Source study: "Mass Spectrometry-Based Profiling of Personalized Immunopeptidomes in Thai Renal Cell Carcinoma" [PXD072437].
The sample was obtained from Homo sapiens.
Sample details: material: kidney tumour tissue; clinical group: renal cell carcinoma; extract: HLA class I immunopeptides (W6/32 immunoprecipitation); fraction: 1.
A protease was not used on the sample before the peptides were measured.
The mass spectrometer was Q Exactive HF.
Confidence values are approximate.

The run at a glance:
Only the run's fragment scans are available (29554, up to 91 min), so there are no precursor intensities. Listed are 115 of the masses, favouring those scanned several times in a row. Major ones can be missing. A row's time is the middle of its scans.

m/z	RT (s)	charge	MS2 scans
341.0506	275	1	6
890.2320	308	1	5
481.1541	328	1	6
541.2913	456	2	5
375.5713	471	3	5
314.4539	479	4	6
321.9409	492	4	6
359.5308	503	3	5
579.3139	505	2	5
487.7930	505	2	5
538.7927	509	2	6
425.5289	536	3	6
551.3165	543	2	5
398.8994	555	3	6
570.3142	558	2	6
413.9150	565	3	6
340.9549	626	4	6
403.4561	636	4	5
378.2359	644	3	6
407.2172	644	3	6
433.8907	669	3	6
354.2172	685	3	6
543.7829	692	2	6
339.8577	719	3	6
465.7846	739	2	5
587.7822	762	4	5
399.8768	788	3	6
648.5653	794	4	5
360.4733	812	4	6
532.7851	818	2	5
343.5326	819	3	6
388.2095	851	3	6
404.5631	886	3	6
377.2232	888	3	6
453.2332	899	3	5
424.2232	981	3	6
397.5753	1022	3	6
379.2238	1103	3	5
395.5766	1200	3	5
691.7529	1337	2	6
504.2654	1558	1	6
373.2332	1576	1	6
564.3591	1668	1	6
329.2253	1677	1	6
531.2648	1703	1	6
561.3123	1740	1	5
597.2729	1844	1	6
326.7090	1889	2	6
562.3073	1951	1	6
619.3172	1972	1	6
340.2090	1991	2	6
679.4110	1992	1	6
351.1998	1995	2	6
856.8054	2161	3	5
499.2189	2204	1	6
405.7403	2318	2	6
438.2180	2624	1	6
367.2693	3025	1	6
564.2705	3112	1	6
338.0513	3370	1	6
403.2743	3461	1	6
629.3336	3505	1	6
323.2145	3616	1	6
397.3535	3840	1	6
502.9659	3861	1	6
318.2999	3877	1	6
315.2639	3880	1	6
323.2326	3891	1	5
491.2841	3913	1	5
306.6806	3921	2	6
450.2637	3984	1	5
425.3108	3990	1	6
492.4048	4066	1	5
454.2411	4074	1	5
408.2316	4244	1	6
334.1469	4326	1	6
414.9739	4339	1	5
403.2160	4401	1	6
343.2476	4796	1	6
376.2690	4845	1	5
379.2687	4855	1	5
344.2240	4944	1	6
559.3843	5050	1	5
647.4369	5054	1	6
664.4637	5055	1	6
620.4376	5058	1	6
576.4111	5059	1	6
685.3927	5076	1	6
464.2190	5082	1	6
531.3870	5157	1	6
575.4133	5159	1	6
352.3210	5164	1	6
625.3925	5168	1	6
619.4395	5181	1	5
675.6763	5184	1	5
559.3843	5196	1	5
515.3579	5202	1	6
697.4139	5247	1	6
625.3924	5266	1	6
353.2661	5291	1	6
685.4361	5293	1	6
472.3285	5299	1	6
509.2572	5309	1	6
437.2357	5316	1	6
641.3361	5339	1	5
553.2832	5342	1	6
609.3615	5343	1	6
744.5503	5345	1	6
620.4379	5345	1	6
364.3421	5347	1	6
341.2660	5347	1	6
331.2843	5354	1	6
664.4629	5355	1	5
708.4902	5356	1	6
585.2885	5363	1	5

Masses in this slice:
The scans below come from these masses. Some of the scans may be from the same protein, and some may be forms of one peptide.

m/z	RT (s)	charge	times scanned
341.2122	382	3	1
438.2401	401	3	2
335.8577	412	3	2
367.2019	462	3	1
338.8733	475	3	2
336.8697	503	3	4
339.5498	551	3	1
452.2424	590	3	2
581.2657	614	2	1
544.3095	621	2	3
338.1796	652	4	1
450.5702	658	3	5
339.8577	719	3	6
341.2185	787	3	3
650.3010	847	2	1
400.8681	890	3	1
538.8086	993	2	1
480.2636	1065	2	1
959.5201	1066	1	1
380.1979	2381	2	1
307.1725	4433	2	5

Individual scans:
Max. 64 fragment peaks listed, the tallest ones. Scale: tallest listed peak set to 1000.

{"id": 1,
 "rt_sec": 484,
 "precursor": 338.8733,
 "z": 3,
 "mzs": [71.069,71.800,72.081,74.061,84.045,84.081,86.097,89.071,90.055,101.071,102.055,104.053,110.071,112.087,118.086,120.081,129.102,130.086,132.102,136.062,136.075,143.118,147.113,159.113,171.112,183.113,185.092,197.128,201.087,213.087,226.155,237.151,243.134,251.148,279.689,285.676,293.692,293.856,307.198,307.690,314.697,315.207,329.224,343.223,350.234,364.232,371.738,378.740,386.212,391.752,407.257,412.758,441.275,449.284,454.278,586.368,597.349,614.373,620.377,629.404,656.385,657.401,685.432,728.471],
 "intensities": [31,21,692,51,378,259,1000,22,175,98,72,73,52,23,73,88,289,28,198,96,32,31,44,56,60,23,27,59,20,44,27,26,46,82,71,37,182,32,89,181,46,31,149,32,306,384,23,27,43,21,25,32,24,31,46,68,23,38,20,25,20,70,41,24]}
Ranked matches: {"RRSTILPTA": "fairly high"}
Source protein: Versican core protein (VCAN, P13611)
Assigned peaks: 74.061 (immonium T), 86.097 (immonium L/I), 90.055 (y1+), 112.087 (immonium R-NH3), 251.148 (b4++), 307.690 (b5++), 364.232 (b6++), 412.758 (b7++), 454.278 (b8-H2O++), 597.349 (b5-NH3+), 614.373 (b5+)

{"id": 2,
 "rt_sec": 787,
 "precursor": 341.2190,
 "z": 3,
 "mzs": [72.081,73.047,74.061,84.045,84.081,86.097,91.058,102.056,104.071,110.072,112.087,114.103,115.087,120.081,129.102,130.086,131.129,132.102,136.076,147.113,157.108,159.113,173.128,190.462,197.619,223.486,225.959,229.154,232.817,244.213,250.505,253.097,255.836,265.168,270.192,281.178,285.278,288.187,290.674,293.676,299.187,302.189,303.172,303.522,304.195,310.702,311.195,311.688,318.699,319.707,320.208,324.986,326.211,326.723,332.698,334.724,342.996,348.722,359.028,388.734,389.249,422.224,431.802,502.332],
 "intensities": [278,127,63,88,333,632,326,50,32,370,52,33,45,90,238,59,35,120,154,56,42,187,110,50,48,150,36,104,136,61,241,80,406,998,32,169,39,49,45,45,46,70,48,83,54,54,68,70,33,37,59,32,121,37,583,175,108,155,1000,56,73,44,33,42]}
Ranked matches: {"RRARGVPPL": "fairly high"}
Source protein: GPI-anchor transamidase component PIGT (PIGT, Q969N2)
Assigned peaks: 72.081 (immonium V), 86.097 (immonium L/I), 112.087 (immonium R-NH3), 132.102 (y1+), 157.108 (b2++), 229.154 (y2+), 290.674 (b5-NH3++), 299.187 (b5++), 311.195 (y6-NH3++), 319.707 (y6++), 326.211 (y3+), 348.722 (b6++), 388.734 (b7-NH3++)

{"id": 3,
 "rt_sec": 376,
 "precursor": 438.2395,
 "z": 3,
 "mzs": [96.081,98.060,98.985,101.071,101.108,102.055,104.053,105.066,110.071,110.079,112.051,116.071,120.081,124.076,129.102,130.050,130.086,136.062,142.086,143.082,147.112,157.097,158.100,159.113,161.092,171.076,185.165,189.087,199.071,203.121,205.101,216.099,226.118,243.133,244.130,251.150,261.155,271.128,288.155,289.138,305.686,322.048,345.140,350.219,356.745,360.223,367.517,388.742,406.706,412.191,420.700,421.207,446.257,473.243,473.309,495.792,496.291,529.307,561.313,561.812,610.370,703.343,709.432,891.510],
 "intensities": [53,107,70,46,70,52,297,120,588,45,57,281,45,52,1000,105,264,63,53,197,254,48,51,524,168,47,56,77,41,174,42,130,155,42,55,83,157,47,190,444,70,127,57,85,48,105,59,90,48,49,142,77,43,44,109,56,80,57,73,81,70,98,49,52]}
Ranked matches: {"KSQEMVHLVNK": "high"}
Source protein: CD44 antigen (CD44, P16070)
Assigned peaks: 101.071 (immonium Q), 101.108 (a1+), 102.055 (immonium E), 104.053 (immonium M), 110.071 (immonium H), 129.102 (y1-H2O+), 130.086 (y1-NH3+), 147.112 (y1+), 244.130 (y2-NH3+), 261.155 (y2+), 305.686 (y5++), 345.140 (SQE internal), 350.219 (VHL internal), 360.223 (y3+), 412.191 (b7-NH3++), 420.700 (b7++), 473.309 (y4+), 610.370 (y5+), 703.343 (b6+), 709.432 (y6+)

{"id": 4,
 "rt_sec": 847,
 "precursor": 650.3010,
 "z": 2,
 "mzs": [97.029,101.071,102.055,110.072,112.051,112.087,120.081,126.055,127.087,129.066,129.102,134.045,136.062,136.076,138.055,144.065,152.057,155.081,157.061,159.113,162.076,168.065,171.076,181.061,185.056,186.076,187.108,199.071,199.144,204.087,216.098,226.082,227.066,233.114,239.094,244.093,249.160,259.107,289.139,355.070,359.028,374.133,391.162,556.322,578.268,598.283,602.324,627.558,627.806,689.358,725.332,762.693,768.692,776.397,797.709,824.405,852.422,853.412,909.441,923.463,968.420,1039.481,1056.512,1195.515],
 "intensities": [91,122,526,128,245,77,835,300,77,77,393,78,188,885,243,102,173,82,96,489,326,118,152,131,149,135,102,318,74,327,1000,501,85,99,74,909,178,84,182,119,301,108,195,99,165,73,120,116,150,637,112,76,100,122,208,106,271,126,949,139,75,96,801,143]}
Ranked matches: {"NEFGYSNRVVD": "high"}
Source protein: Glyceraldehyde-3-phosphate dehydrogenase (GAPDH, P04406)
Assigned peaks: 102.055 (immonium E), 112.087 (immonium R-NH3), 120.081 (immonium F), 134.045 (y1+), 136.076 (immonium Y), 199.144 (VV internal), 216.098 (a2+), 226.082 (b2-H2O+), 227.066 (b2-NH3+), 233.114 (y2+), 244.093 (b2+), 374.133 (b3-NH3+), 391.162 (b3+), 602.324 (y5+), 689.358 (y6+), 852.422 (y7+), 909.441 (y8+), 968.420 (b8+), 1039.481 (y9-NH3+), 1056.512 (y9+)

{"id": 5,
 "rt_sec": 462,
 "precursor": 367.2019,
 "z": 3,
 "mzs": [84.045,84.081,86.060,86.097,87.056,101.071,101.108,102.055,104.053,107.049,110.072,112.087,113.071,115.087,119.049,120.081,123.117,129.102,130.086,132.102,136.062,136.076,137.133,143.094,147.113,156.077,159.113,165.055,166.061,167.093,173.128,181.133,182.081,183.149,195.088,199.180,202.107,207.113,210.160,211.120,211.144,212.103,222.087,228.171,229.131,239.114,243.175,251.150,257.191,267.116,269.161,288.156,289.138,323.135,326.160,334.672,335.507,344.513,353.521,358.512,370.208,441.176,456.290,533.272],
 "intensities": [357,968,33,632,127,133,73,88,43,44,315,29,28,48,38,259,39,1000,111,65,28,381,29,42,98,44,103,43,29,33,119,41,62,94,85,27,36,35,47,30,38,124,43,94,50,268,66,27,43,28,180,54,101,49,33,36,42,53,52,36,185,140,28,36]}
Ranked matches: {"KVPNQYTHL": "high"}
Source protein: Rab3 GTPase-activating protein catalytic subunit (RAB3GAP1, Q15042)
Assigned peaks: 84.045 (immonium Q-NH3), 84.081 (immonium K-NH3), 86.097 (immonium L/I), 87.056 (immonium N), 101.071 (immonium Q), 101.108 (a1+), 110.072 (immonium H), 132.102 (y1+), 136.076 (immonium Y), 210.160 (b2-H2O+), 211.144 (b2-NH3+), 228.171 (b2+), 251.150 (y2-H2O+), 269.161 (y2+), 370.208 (y3+), 533.272 (y4+)

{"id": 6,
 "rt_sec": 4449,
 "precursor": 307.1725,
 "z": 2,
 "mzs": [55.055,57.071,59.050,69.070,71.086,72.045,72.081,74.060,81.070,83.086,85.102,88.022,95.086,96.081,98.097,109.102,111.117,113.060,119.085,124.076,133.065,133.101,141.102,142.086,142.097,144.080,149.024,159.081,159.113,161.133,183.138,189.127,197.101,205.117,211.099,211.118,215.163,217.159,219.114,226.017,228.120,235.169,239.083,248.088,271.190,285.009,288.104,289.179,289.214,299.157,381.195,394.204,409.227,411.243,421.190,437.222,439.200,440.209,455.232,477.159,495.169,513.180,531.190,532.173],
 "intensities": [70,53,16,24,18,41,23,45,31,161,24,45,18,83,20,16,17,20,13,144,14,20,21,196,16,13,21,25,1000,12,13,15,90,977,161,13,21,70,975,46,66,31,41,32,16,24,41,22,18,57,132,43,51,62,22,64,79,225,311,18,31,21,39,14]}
Ranked matches: no peptide assigned

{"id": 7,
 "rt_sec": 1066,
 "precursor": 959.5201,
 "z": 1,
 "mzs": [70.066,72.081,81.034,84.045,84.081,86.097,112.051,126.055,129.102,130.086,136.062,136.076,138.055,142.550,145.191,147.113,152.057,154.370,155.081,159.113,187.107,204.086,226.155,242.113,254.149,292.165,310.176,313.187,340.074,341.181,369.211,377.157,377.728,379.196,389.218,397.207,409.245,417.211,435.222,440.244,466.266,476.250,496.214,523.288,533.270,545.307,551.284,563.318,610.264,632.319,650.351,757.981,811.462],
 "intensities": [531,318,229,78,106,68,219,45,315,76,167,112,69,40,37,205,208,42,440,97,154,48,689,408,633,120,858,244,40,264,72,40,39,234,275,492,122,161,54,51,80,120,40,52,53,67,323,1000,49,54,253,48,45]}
Ranked matches: {"(-17.03)-QVVSPGVYK": "high"}
Source protein: Ciliary microtubule associated protein 1B (CIMAP1B, A8MYP8)
Assigned peaks: 70.066 (immonium P), 72.081 (immonium V), 84.045 (a1+), 84.081 (immonium K-NH3), 129.102 (y1-H2O+), 136.076 (immonium Y), 147.113 (y1+), 155.081 (PG internal), 159.113 (VS-CO internal), 187.107 (VS internal), 242.113 (SPG internal), 254.149 (PGV internal), 292.165 (y2-H2O+), 310.176 (b3+), 341.181 (VSPG internal), 369.211 (a4+), 379.196 (b4-H2O+), 397.207 (b4+), 409.245 (y3+), 417.211 (PGVY internal), 466.266 (y4+), 476.250 (b5-H2O+), 523.288 (a6+), 533.270 (b6-H2O+), 551.284 (b6+), 563.318 (y5+), 650.351 (b7+)

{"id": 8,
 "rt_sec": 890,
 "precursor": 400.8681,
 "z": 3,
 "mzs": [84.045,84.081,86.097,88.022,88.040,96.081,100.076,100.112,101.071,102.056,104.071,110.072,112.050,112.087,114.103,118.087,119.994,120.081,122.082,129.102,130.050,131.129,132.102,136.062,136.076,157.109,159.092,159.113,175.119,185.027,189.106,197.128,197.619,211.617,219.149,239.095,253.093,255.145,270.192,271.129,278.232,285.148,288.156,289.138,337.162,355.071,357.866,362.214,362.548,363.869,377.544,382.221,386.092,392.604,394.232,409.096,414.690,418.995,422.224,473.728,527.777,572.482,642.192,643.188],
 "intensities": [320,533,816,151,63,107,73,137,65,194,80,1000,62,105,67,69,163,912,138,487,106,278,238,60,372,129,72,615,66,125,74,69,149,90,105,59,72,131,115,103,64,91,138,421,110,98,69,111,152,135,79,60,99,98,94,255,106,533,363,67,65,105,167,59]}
Ranked matches: {"RQHFVYDHV": "fairly high"}
Source protein: Cerebellar degeneration-related protein 2 (CDR2, Q01850)
Assigned peaks: 84.045 (immonium Q-NH3), 88.040 (immonium D), 100.076 (y1-H2O+), 101.071 (immonium Q), 110.072 (immonium H), 112.087 (immonium R-NH3), 118.087 (y1+), 120.081 (immonium F), 136.076 (immonium Y), 211.617 (b3++), 255.145 (y2+), 285.148 (b4++), 394.232 (a3+), 422.224 (b3+), 473.728 (b7++)

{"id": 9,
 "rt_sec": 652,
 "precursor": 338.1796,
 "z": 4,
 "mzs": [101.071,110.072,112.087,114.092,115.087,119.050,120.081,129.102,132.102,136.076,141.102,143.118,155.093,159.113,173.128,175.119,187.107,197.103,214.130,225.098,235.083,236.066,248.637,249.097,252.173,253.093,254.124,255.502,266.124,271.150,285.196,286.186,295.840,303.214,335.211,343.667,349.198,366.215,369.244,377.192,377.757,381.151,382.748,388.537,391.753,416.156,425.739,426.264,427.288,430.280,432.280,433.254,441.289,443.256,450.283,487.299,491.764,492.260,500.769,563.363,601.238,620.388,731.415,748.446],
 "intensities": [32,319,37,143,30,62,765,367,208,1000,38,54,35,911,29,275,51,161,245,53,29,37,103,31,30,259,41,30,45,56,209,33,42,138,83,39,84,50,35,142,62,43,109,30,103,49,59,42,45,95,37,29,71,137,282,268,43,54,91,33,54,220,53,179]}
Ranked matches: {"SVYDHQGIFKR": "high"}
Source protein: Dehydrodolichyl diphosphate synthase complex subunit NUS1 (NUS1, Q96E22)
Assigned peaks: 101.071 (immonium Q), 110.072 (immonium H), 112.087 (immonium R-NH3), 120.081 (immonium F), 136.076 (immonium Y), 159.113 (a2+), 175.119 (y1+), 187.107 (b2+), 225.098 (DH-CO internal), 253.093 (DH internal), 266.124 (HQ internal), 286.186 (y2-NH3+), 295.840 (y7+++), 303.214 (y2+), 366.215 (y6-NH3++), 381.151 (DHQ internal), 388.537 (y9+++), 416.156 (YDH internal), 433.254 (y3-NH3+), 443.256 (y7++), 450.283 (y3+), 491.764 (y8-H2O++), 492.260 (y8-NH3++), 500.769 (y8++), 563.363 (y4+), 620.388 (y5+), 731.415 (y6-NH3+), 748.446 (y6+)

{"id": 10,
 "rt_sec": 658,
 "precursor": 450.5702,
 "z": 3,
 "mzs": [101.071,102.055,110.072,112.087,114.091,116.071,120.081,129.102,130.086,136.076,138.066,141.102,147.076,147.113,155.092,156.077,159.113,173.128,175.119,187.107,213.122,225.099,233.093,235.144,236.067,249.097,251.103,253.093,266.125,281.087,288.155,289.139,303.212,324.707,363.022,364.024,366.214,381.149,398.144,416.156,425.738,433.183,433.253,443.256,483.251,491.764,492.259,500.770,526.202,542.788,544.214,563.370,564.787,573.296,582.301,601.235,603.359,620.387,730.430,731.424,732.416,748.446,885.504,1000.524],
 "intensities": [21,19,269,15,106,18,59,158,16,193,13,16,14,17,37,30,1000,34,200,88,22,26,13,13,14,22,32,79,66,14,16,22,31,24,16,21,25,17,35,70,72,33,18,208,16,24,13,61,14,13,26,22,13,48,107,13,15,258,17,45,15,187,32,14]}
Same neutral mass as scan 9, at another charge and at about the same time. Shared peaks include that scan's b2+, y1+, y2+, y4+, y5+, y6+, y7++ and y8++.
Ranked matches: {"SVYDHQGIFKR": "high"}
Source protein: Dehydrodolichyl diphosphate synthase complex subunit NUS1 (NUS1, Q96E22)
Assigned peaks: 101.071 (immonium Q), 110.072 (immonium H), 112.087 (immonium R-NH3), 120.081 (immonium F), 136.076 (immonium Y), 159.113 (a2+), 175.119 (y1+), 187.107 (b2+), 225.099 (DH-CO internal), 253.093 (DH internal), 266.125 (HQ internal), 303.212 (y2+), 366.214 (y6-NH3++), 381.149 (DHQ internal), 416.156 (YDH internal), 433.253 (y3-NH3+), 443.256 (y7++), 491.764 (y8-H2O++), 492.259 (y8-NH3++), 500.770 (y8++), 544.214 (YDHQ internal), 563.370 (y4+), 573.296 (y9-H2O++), 582.301 (y9++), 603.359 (y5-NH3+), 620.387 (y5+), 731.424 (y6-NH3+), 748.446 (y6+), 885.504 (y7+), 1000.524 (y8+)

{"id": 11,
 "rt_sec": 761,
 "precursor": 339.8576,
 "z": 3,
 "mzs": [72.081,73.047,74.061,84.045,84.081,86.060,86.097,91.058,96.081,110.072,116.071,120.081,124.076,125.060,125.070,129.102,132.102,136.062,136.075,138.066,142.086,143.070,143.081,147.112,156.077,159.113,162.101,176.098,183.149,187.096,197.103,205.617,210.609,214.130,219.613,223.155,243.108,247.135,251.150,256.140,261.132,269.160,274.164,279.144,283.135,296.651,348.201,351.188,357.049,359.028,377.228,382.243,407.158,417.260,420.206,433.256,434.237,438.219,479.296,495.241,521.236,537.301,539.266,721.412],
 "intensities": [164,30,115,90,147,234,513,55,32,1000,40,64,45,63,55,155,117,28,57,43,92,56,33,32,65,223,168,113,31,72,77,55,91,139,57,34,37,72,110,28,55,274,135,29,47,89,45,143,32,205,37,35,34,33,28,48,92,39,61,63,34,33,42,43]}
Ranked matches: {"GRHSTPLHL": "high"}
Source protein: Poly [ADP-ribose] polymerase tankyrase-2 (TNKS2, Q9H2K2)
Assigned peaks: 74.061 (immonium T), 86.097 (immonium L/I), 110.072 (immonium H), 132.102 (y1+), 176.098 (b3++), 197.103 (b2-NH3+), 210.609 (b4-H2O++), 214.130 (b2+), 219.613 (b4++), 251.150 (y2-H2O+), 261.132 (b5-H2O++), 269.160 (y2+), 348.201 (PLH internal), 351.188 (b3+), 382.243 (y3+), 420.206 (b4-H2O+), 438.219 (b4+), 479.296 (y4+), 539.266 (b5+)

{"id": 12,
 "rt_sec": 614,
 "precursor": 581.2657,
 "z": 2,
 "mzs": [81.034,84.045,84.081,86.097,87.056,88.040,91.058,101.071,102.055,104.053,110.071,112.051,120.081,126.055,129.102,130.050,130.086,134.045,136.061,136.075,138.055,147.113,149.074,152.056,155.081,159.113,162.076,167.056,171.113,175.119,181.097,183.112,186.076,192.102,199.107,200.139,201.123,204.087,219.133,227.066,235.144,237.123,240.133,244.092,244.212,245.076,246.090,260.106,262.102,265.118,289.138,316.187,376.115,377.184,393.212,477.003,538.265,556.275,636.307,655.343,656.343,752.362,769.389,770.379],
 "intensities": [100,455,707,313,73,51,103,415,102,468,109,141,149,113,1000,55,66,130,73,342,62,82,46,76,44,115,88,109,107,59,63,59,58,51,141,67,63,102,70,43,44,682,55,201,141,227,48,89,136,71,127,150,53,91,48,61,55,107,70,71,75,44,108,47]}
Ranked matches: {"TYKYVNMQD": "high"}
Source protein: NADH dehydrogenase [ubiquinone] iron-sulfur protein 8, mitochondrial (NDUFS8, O00217)
Assigned peaks: 84.045 (immonium Q-NH3), 84.081 (immonium K-NH3), 87.056 (immonium N), 88.040 (immonium D), 101.071 (immonium Q), 104.053 (immonium M), 134.045 (y1+), 136.075 (immonium Y), 237.123 (a2+), 244.092 (y2-H2O+), 245.076 (y2-NH3+), 262.102 (y2+), 265.118 (b2+), 376.115 (y3-NH3+), 377.184 (YVN internal), 393.212 (b3+), 538.265 (b4-H2O+), 556.275 (b4+), 655.343 (b5+), 752.362 (b6-NH3+), 769.389 (b6+)

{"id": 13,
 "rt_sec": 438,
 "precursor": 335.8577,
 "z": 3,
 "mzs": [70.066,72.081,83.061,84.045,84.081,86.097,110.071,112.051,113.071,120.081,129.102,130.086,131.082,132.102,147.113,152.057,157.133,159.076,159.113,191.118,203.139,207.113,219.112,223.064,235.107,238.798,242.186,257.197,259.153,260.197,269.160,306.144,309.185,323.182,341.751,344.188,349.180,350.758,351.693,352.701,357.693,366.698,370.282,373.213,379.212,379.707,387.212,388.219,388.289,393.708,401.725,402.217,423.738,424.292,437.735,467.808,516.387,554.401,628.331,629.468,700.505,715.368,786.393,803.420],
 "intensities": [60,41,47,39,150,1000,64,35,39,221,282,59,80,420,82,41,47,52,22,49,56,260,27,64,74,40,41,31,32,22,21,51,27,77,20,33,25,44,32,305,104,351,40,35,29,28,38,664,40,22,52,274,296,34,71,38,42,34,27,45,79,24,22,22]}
Ranked matches: {"RRFGQSAAL": "high"}
Source protein: Zinc finger protein 316 (ZNF316, A6NFI3)
Assigned peaks: 84.045 (immonium Q-NH3), 86.097 (immonium L/I), 120.081 (immonium F), 131.082 (SA-CO internal), 132.102 (y1+), 159.076 (SA internal), 203.139 (y2+), 259.153 (b4++), 323.182 (b5++), 357.693 (b6-H2O++), 366.698 (b6++), 402.217 (b7++), 437.735 (b8++), 628.331 (b5-NH3+), 715.368 (b6-NH3+), 786.393 (b7-NH3+), 803.420 (b7+)

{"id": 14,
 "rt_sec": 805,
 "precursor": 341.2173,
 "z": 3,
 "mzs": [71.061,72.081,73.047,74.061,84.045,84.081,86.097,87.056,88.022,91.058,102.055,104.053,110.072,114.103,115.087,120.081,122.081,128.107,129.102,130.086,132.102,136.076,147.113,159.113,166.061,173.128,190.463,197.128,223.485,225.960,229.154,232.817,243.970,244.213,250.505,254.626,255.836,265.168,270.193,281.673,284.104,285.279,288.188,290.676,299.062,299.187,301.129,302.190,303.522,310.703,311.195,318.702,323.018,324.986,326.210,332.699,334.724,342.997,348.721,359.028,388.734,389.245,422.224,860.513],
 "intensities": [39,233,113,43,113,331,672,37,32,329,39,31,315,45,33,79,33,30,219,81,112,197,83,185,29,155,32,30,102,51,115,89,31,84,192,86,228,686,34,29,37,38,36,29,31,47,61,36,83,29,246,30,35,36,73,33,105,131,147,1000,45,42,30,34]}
The same precursor as scan 2 and at about the same time. The peaks in common include scan 2's b5++, b6++, y1+, y2+ and y3+.
Ranked matches: {"RRARGVPPL": "fairly high"}
Source protein: GPI-anchor transamidase component PIGT (PIGT, Q969N2)
Assigned peaks: 72.081 (immonium V), 86.097 (immonium L/I), 132.102 (y1+), 229.154 (y2+), 290.676 (b5-NH3++), 299.187 (b5++), 326.210 (y3+), 348.721 (b6++), 388.734 (b7-NH3++)

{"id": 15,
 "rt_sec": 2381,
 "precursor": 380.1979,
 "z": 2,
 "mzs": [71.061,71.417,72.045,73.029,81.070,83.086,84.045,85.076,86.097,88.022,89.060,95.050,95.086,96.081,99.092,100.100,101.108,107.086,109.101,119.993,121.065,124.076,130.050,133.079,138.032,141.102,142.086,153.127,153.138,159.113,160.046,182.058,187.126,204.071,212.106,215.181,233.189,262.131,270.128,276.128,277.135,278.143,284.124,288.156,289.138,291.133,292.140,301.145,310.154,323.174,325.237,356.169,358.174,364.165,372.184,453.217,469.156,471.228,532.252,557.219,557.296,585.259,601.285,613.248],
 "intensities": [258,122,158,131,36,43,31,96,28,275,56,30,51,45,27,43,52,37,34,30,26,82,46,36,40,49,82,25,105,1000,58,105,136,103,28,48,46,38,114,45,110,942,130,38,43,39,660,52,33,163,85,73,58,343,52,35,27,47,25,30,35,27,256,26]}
Ranked matches: unknown

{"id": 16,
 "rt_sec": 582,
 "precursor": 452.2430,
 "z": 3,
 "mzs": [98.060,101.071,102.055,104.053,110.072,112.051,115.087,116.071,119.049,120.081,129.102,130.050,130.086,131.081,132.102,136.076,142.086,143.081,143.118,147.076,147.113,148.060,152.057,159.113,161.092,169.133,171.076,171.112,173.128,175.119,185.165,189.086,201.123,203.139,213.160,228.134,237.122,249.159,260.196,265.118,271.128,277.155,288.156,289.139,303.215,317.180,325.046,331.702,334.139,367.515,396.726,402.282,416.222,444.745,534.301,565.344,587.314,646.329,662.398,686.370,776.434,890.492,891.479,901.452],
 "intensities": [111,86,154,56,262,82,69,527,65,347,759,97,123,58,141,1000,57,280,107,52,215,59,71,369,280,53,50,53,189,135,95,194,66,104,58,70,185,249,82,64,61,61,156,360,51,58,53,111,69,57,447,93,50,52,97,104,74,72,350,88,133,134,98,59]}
Ranked matches: {"STYLNNPYVRK": "high"}
Source protein: Lysosomal protective protein (CTSA, P10619)
Assigned peaks: 129.102 (y1-H2O+), 130.086 (y1-NH3+), 136.076 (immonium Y), 147.113 (y1+), 161.092 (a2+), 171.076 (b2-H2O+), 189.086 (b2+), 303.215 (y2+), 331.702 (y5++), 334.139 (b3-H2O+), 402.282 (y3+), 565.344 (y4+), 662.398 (y5+), 776.434 (y6+), 890.492 (y7+)

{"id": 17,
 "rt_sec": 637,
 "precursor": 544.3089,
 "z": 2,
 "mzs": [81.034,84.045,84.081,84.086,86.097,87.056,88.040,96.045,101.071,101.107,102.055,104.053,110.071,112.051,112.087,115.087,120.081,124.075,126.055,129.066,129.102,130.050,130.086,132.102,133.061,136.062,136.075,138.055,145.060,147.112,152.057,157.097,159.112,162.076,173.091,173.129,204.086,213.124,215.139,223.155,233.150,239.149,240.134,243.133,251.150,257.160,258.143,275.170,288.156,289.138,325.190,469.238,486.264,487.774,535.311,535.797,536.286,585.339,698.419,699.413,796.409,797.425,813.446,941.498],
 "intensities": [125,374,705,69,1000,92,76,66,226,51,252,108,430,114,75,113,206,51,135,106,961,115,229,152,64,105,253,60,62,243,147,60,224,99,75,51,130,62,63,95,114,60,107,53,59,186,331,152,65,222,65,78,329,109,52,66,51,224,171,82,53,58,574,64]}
Ranked matches: {"RITDVLDQK": "high"}
Source protein: RUN and FYVE domain-containing protein 1 (RUFY1, Q96T51)
Assigned peaks: 84.045 (immonium Q-NH3), 84.081 (immonium K-NH3), 86.097 (immonium L/I), 88.040 (immonium D), 101.071 (immonium Q), 101.107 (immonium K), 112.087 (immonium R-NH3), 129.102 (y1-H2O+), 130.086 (y1-NH3+), 147.112 (y1+), 257.160 (y2-H2O+), 258.143 (y2-NH3+), 275.170 (y2+), 469.238 (b4-NH3+), 486.264 (b4+), 535.311 (precursor-H2O++), 535.797 (precursor-NH3++), 585.339 (b5+), 698.419 (b6+), 796.409 (b7-NH3+), 813.446 (b7+), 941.498 (b8+)

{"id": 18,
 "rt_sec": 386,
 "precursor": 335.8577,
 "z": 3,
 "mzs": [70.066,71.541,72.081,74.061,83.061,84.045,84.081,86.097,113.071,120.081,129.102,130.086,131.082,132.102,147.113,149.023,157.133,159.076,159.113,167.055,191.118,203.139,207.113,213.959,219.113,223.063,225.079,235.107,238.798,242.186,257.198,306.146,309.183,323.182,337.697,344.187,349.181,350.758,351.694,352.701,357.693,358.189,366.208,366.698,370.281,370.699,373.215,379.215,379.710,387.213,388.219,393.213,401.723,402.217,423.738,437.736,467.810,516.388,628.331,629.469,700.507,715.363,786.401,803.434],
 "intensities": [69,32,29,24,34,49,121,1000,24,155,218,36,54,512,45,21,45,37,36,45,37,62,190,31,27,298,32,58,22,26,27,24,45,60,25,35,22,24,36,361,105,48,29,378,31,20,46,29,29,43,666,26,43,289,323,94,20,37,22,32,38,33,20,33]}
The same precursor as scan 13. Recurring here: that scan's b5++, b6++, b7+, b7++, b8++, y1+ and y2+.
Ranked matches: {"RRFGQSAAL": "fairly high"}
Source protein: Zinc finger protein 316 (ZNF316, A6NFI3)
Assigned peaks: 84.045 (immonium Q-NH3), 86.097 (immonium L/I), 120.081 (immonium F), 131.082 (SA-CO internal), 132.102 (y1+), 159.076 (SA internal), 203.139 (y2+), 323.182 (b5++), 357.693 (b6-H2O++), 358.189 (b6-NH3++), 366.698 (b6++), 393.213 (b7-H2O++), 402.217 (b7++), 437.736 (b8++), 628.331 (b5-NH3+), 715.363 (b6-NH3+), 786.401 (b7-NH3+), 803.434 (b7+)

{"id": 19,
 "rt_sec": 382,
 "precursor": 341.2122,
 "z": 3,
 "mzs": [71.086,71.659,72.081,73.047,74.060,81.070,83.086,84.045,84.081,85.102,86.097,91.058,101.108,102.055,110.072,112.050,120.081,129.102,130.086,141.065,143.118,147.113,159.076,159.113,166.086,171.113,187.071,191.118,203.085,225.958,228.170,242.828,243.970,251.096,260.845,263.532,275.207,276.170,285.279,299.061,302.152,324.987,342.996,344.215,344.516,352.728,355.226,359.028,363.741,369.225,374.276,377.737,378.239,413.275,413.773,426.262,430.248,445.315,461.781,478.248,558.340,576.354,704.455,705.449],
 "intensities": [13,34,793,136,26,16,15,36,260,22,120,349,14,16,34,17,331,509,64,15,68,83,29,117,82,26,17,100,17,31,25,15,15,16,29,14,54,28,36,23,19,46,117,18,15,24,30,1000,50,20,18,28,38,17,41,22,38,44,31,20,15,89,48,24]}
Ranked matches: {"VAFKMAVKK": "high"}
Source protein: PAN2-PAN3 deadenylation complex catalytic subunit PAN2 (PAN2, Q504Q3)
Assigned peaks: 72.081 (immonium V), 74.060 (y1++), 84.081 (immonium K-NH3), 101.108 (immonium K), 120.081 (immonium F), 129.102 (y1-H2O+), 130.086 (y1-NH3+), 143.118 (a2+), 147.113 (y1+), 171.113 (b2+), 275.207 (y2+), 302.152 (MAV internal), 344.215 (y6-NH3++), 352.728 (y6++), 374.276 (y3+), 426.262 (y7++), 430.248 (KMAV internal), 445.315 (y4+), 461.781 (y8++), 478.248 (AFKM internal), 576.354 (y5+), 704.455 (y6+)

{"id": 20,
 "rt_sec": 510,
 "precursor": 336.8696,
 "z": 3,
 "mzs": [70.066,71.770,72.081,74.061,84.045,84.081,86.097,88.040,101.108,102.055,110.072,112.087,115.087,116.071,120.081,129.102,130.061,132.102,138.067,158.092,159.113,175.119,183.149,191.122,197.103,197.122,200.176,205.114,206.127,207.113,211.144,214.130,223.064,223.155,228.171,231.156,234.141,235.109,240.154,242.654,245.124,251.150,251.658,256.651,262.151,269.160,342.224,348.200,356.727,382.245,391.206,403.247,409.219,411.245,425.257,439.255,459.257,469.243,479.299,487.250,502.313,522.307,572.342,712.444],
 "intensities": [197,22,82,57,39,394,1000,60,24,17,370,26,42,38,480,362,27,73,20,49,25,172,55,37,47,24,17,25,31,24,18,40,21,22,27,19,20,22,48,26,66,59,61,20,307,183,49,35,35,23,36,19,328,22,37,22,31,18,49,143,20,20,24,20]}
Ranked matches: {"GRKSTPLHL": "high"}
Source protein: Poly [ADP-ribose] polymerase tankyrase-2 (TNKS2, Q9H2K2) (or a close relative)
Assigned peaks: 70.066 (immonium P), 74.061 (immonium T), 84.081 (immonium K-NH3), 86.097 (immonium L/I), 101.108 (immonium K), 110.072 (immonium H), 112.087 (immonium R-NH3), 132.102 (y1+), 197.103 (b2-NH3+), 206.127 (b4-H2O++), 214.130 (b2+), 240.154 (y4++), 251.150 (y2-H2O+), 256.651 (b5-H2O++), 269.160 (y2+), 342.224 (b3+), 382.245 (y3+), 411.245 (b4-H2O+), 439.255 (b8++), 479.299 (y4+)

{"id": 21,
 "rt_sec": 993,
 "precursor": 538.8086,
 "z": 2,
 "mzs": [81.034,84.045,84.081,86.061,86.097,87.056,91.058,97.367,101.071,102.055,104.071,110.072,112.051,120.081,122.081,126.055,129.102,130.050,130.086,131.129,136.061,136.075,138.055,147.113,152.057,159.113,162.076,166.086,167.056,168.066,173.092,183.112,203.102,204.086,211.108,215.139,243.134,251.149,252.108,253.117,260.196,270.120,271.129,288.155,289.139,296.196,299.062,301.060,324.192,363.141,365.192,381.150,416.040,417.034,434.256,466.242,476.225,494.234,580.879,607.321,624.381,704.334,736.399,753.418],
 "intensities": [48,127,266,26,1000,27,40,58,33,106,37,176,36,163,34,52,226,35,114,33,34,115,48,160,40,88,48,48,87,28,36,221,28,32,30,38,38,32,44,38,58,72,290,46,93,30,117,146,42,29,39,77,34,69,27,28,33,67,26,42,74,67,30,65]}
Ranked matches: {"(-17.03)-QVIENHILK": "high"}
Source protein: DNA-binding protein RFXANK (RFXANK, O14593)
Assigned peaks: 84.045 (a1+), 84.081 (immonium K-NH3), 86.097 (immonium L/I), 87.056 (immonium N), 101.071 (immonium Q), 102.055 (immonium E), 110.072 (immonium H), 129.102 (y1-H2O+), 130.086 (y1-NH3+), 147.113 (y1+), 183.112 (a2+), 211.108 (b2+), 215.139 (IE-CO internal), 243.134 (IE internal), 251.149 (HI internal), 252.108 (NH internal), 260.196 (y2+), 296.196 (a3+), 324.192 (b3+), 363.141 (ENH-H2O internal), 365.192 (NHI internal), 381.150 (ENH internal), 494.234 (IENH internal), 624.381 (y5+), 704.334 (b6+), 736.399 (y6-NH3+), 753.418 (y6+)

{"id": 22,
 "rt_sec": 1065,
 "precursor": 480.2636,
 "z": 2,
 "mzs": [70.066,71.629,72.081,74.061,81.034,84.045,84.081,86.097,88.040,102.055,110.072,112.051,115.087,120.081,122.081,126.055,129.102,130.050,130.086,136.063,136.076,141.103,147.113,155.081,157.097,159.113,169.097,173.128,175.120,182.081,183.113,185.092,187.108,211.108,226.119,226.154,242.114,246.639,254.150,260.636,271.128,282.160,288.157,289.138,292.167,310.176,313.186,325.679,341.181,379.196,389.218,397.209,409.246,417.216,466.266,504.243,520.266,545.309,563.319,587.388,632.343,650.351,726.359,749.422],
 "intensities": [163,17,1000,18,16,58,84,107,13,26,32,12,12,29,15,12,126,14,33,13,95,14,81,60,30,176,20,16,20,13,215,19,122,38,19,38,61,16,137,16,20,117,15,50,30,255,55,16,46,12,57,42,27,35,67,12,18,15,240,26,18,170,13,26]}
Same neutral mass as scan 7, at another charge and at about the same time. Shared peaks include scan 7's b3+, b4+, b7+, y1+, y3+, y4+ and y5+.
Ranked matches: {"(-17.03)-QVVSPGVYK": "high"}
Source protein: Ciliary microtubule associated protein 1B (CIMAP1B, A8MYP8)
Assigned peaks: 70.066 (immonium P), 72.081 (immonium V), 84.045 (a1+), 84.081 (immonium K-NH3), 129.102 (y1-H2O+), 130.086 (y1-NH3+), 136.076 (immonium Y), 147.113 (y1+), 155.081 (PG internal), 157.097 (GV internal), 159.113 (VS-CO internal), 169.097 (VS-H2O internal), 183.113 (a2+), 185.092 (SP internal), 187.108 (VS internal), 211.108 (b2+), 242.114 (SPG internal), 254.150 (PGV internal), 282.160 (y5++), 292.167 (b3-H2O+), 310.176 (b3+), 325.679 (y6++), 341.181 (VSPG internal), 379.196 (b4-H2O+), 397.209 (b4+), 409.246 (y3+), 417.216 (PGVY internal), 466.266 (y4+), 563.319 (y5+), 632.343 (b7-H2O+), 650.351 (b7+), 749.422 (y7+)

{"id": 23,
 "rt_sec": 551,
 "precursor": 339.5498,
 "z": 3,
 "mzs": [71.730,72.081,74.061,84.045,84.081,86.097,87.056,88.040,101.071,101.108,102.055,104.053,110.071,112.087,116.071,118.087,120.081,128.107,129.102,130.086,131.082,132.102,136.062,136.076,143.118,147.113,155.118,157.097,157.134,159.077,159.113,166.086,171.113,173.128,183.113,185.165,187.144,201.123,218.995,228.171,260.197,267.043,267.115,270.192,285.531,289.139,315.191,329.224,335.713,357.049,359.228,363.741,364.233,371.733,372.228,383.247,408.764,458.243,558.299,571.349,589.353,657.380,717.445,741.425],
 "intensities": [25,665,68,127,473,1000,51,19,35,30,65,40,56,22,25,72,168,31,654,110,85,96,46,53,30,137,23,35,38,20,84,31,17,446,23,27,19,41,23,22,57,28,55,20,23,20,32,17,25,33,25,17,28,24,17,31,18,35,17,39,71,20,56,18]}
Ranked matches: {"TVKDLLTVK": "medium"}
Source protein: Proline-rich protein 11 (PRR11, Q96HE9), if the peptide is right
Assigned peaks: 72.081 (immonium V), 74.061 (y1++), 84.081 (immonium K-NH3), 86.097 (immonium L/I), 88.040 (immonium D), 101.108 (immonium K), 129.102 (y1-H2O+), 130.086 (y1-NH3+), 147.113 (y1+), 173.128 (a2+), 183.113 (b2-H2O+), 201.123 (b2+), 228.171 (y2-H2O+), 329.224 (b3+), 335.713 (b6++), 408.764 (y7++)

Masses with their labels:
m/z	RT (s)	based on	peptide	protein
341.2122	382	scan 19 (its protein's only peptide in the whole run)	VAFKMAVKK	PAN2 (rests on one peptide)
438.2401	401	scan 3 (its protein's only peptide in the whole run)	KSQEMVHLVNK	CD44 (rests on one peptide)
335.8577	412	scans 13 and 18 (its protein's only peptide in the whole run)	RRFGQSAAL	ZNF316 (rests on one peptide)
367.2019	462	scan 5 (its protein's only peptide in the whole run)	KVPNQYTHL	RAB3GAP1 (rests on one peptide)
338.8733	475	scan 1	RRSTILPTA	VCAN
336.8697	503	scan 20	GRKSTPLHL	TNKS2 (or a close relative)
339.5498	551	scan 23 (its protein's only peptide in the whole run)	TVKDLLTVK (uncertain)	PRR11, if the peptide is right (rests on one peptide)
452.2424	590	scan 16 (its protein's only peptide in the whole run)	STYLNNPYVRK	CTSA (rests on one peptide)
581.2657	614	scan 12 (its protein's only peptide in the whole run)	TYKYVNMQD	NDUFS8 (rests on one peptide)
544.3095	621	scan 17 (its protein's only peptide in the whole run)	RITDVLDQK	RUFY1 (rests on one peptide)
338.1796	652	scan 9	SVYDHQGIFKR	NUS1
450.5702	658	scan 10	SVYDHQGIFKR	NUS1
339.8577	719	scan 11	GRHSTPLHL	TNKS2
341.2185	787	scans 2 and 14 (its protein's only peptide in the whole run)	RRARGVPPL	PIGT (rests on one peptide)
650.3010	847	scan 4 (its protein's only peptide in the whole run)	NEFGYSNRVVD	GAPDH (rests on one peptide)
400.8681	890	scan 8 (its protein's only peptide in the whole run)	RQHFVYDHV	CDR2 (rests on one peptide)
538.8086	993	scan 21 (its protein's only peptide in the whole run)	(-17.03)-QVIENHILK	RFXANK (rests on one peptide)
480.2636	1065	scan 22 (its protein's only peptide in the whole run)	(-17.03)-QVVSPGVYK	CIMAP1B (rests on one peptide)
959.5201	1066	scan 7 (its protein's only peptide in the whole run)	(-17.03)-QVVSPGVYK	CIMAP1B (rests on one peptide)
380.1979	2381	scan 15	not assigned	-
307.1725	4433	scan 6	not assigned	-

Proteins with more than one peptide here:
- Scans 11 and 20: 2 peptides of Poly [ADP-ribose] polymerase tankyrase-2 (TNKS2, Q9H2K2). These scans cover residues 209-217 and 677-685 of its 1166 residues. 1 of the peptides could also come from a close relative.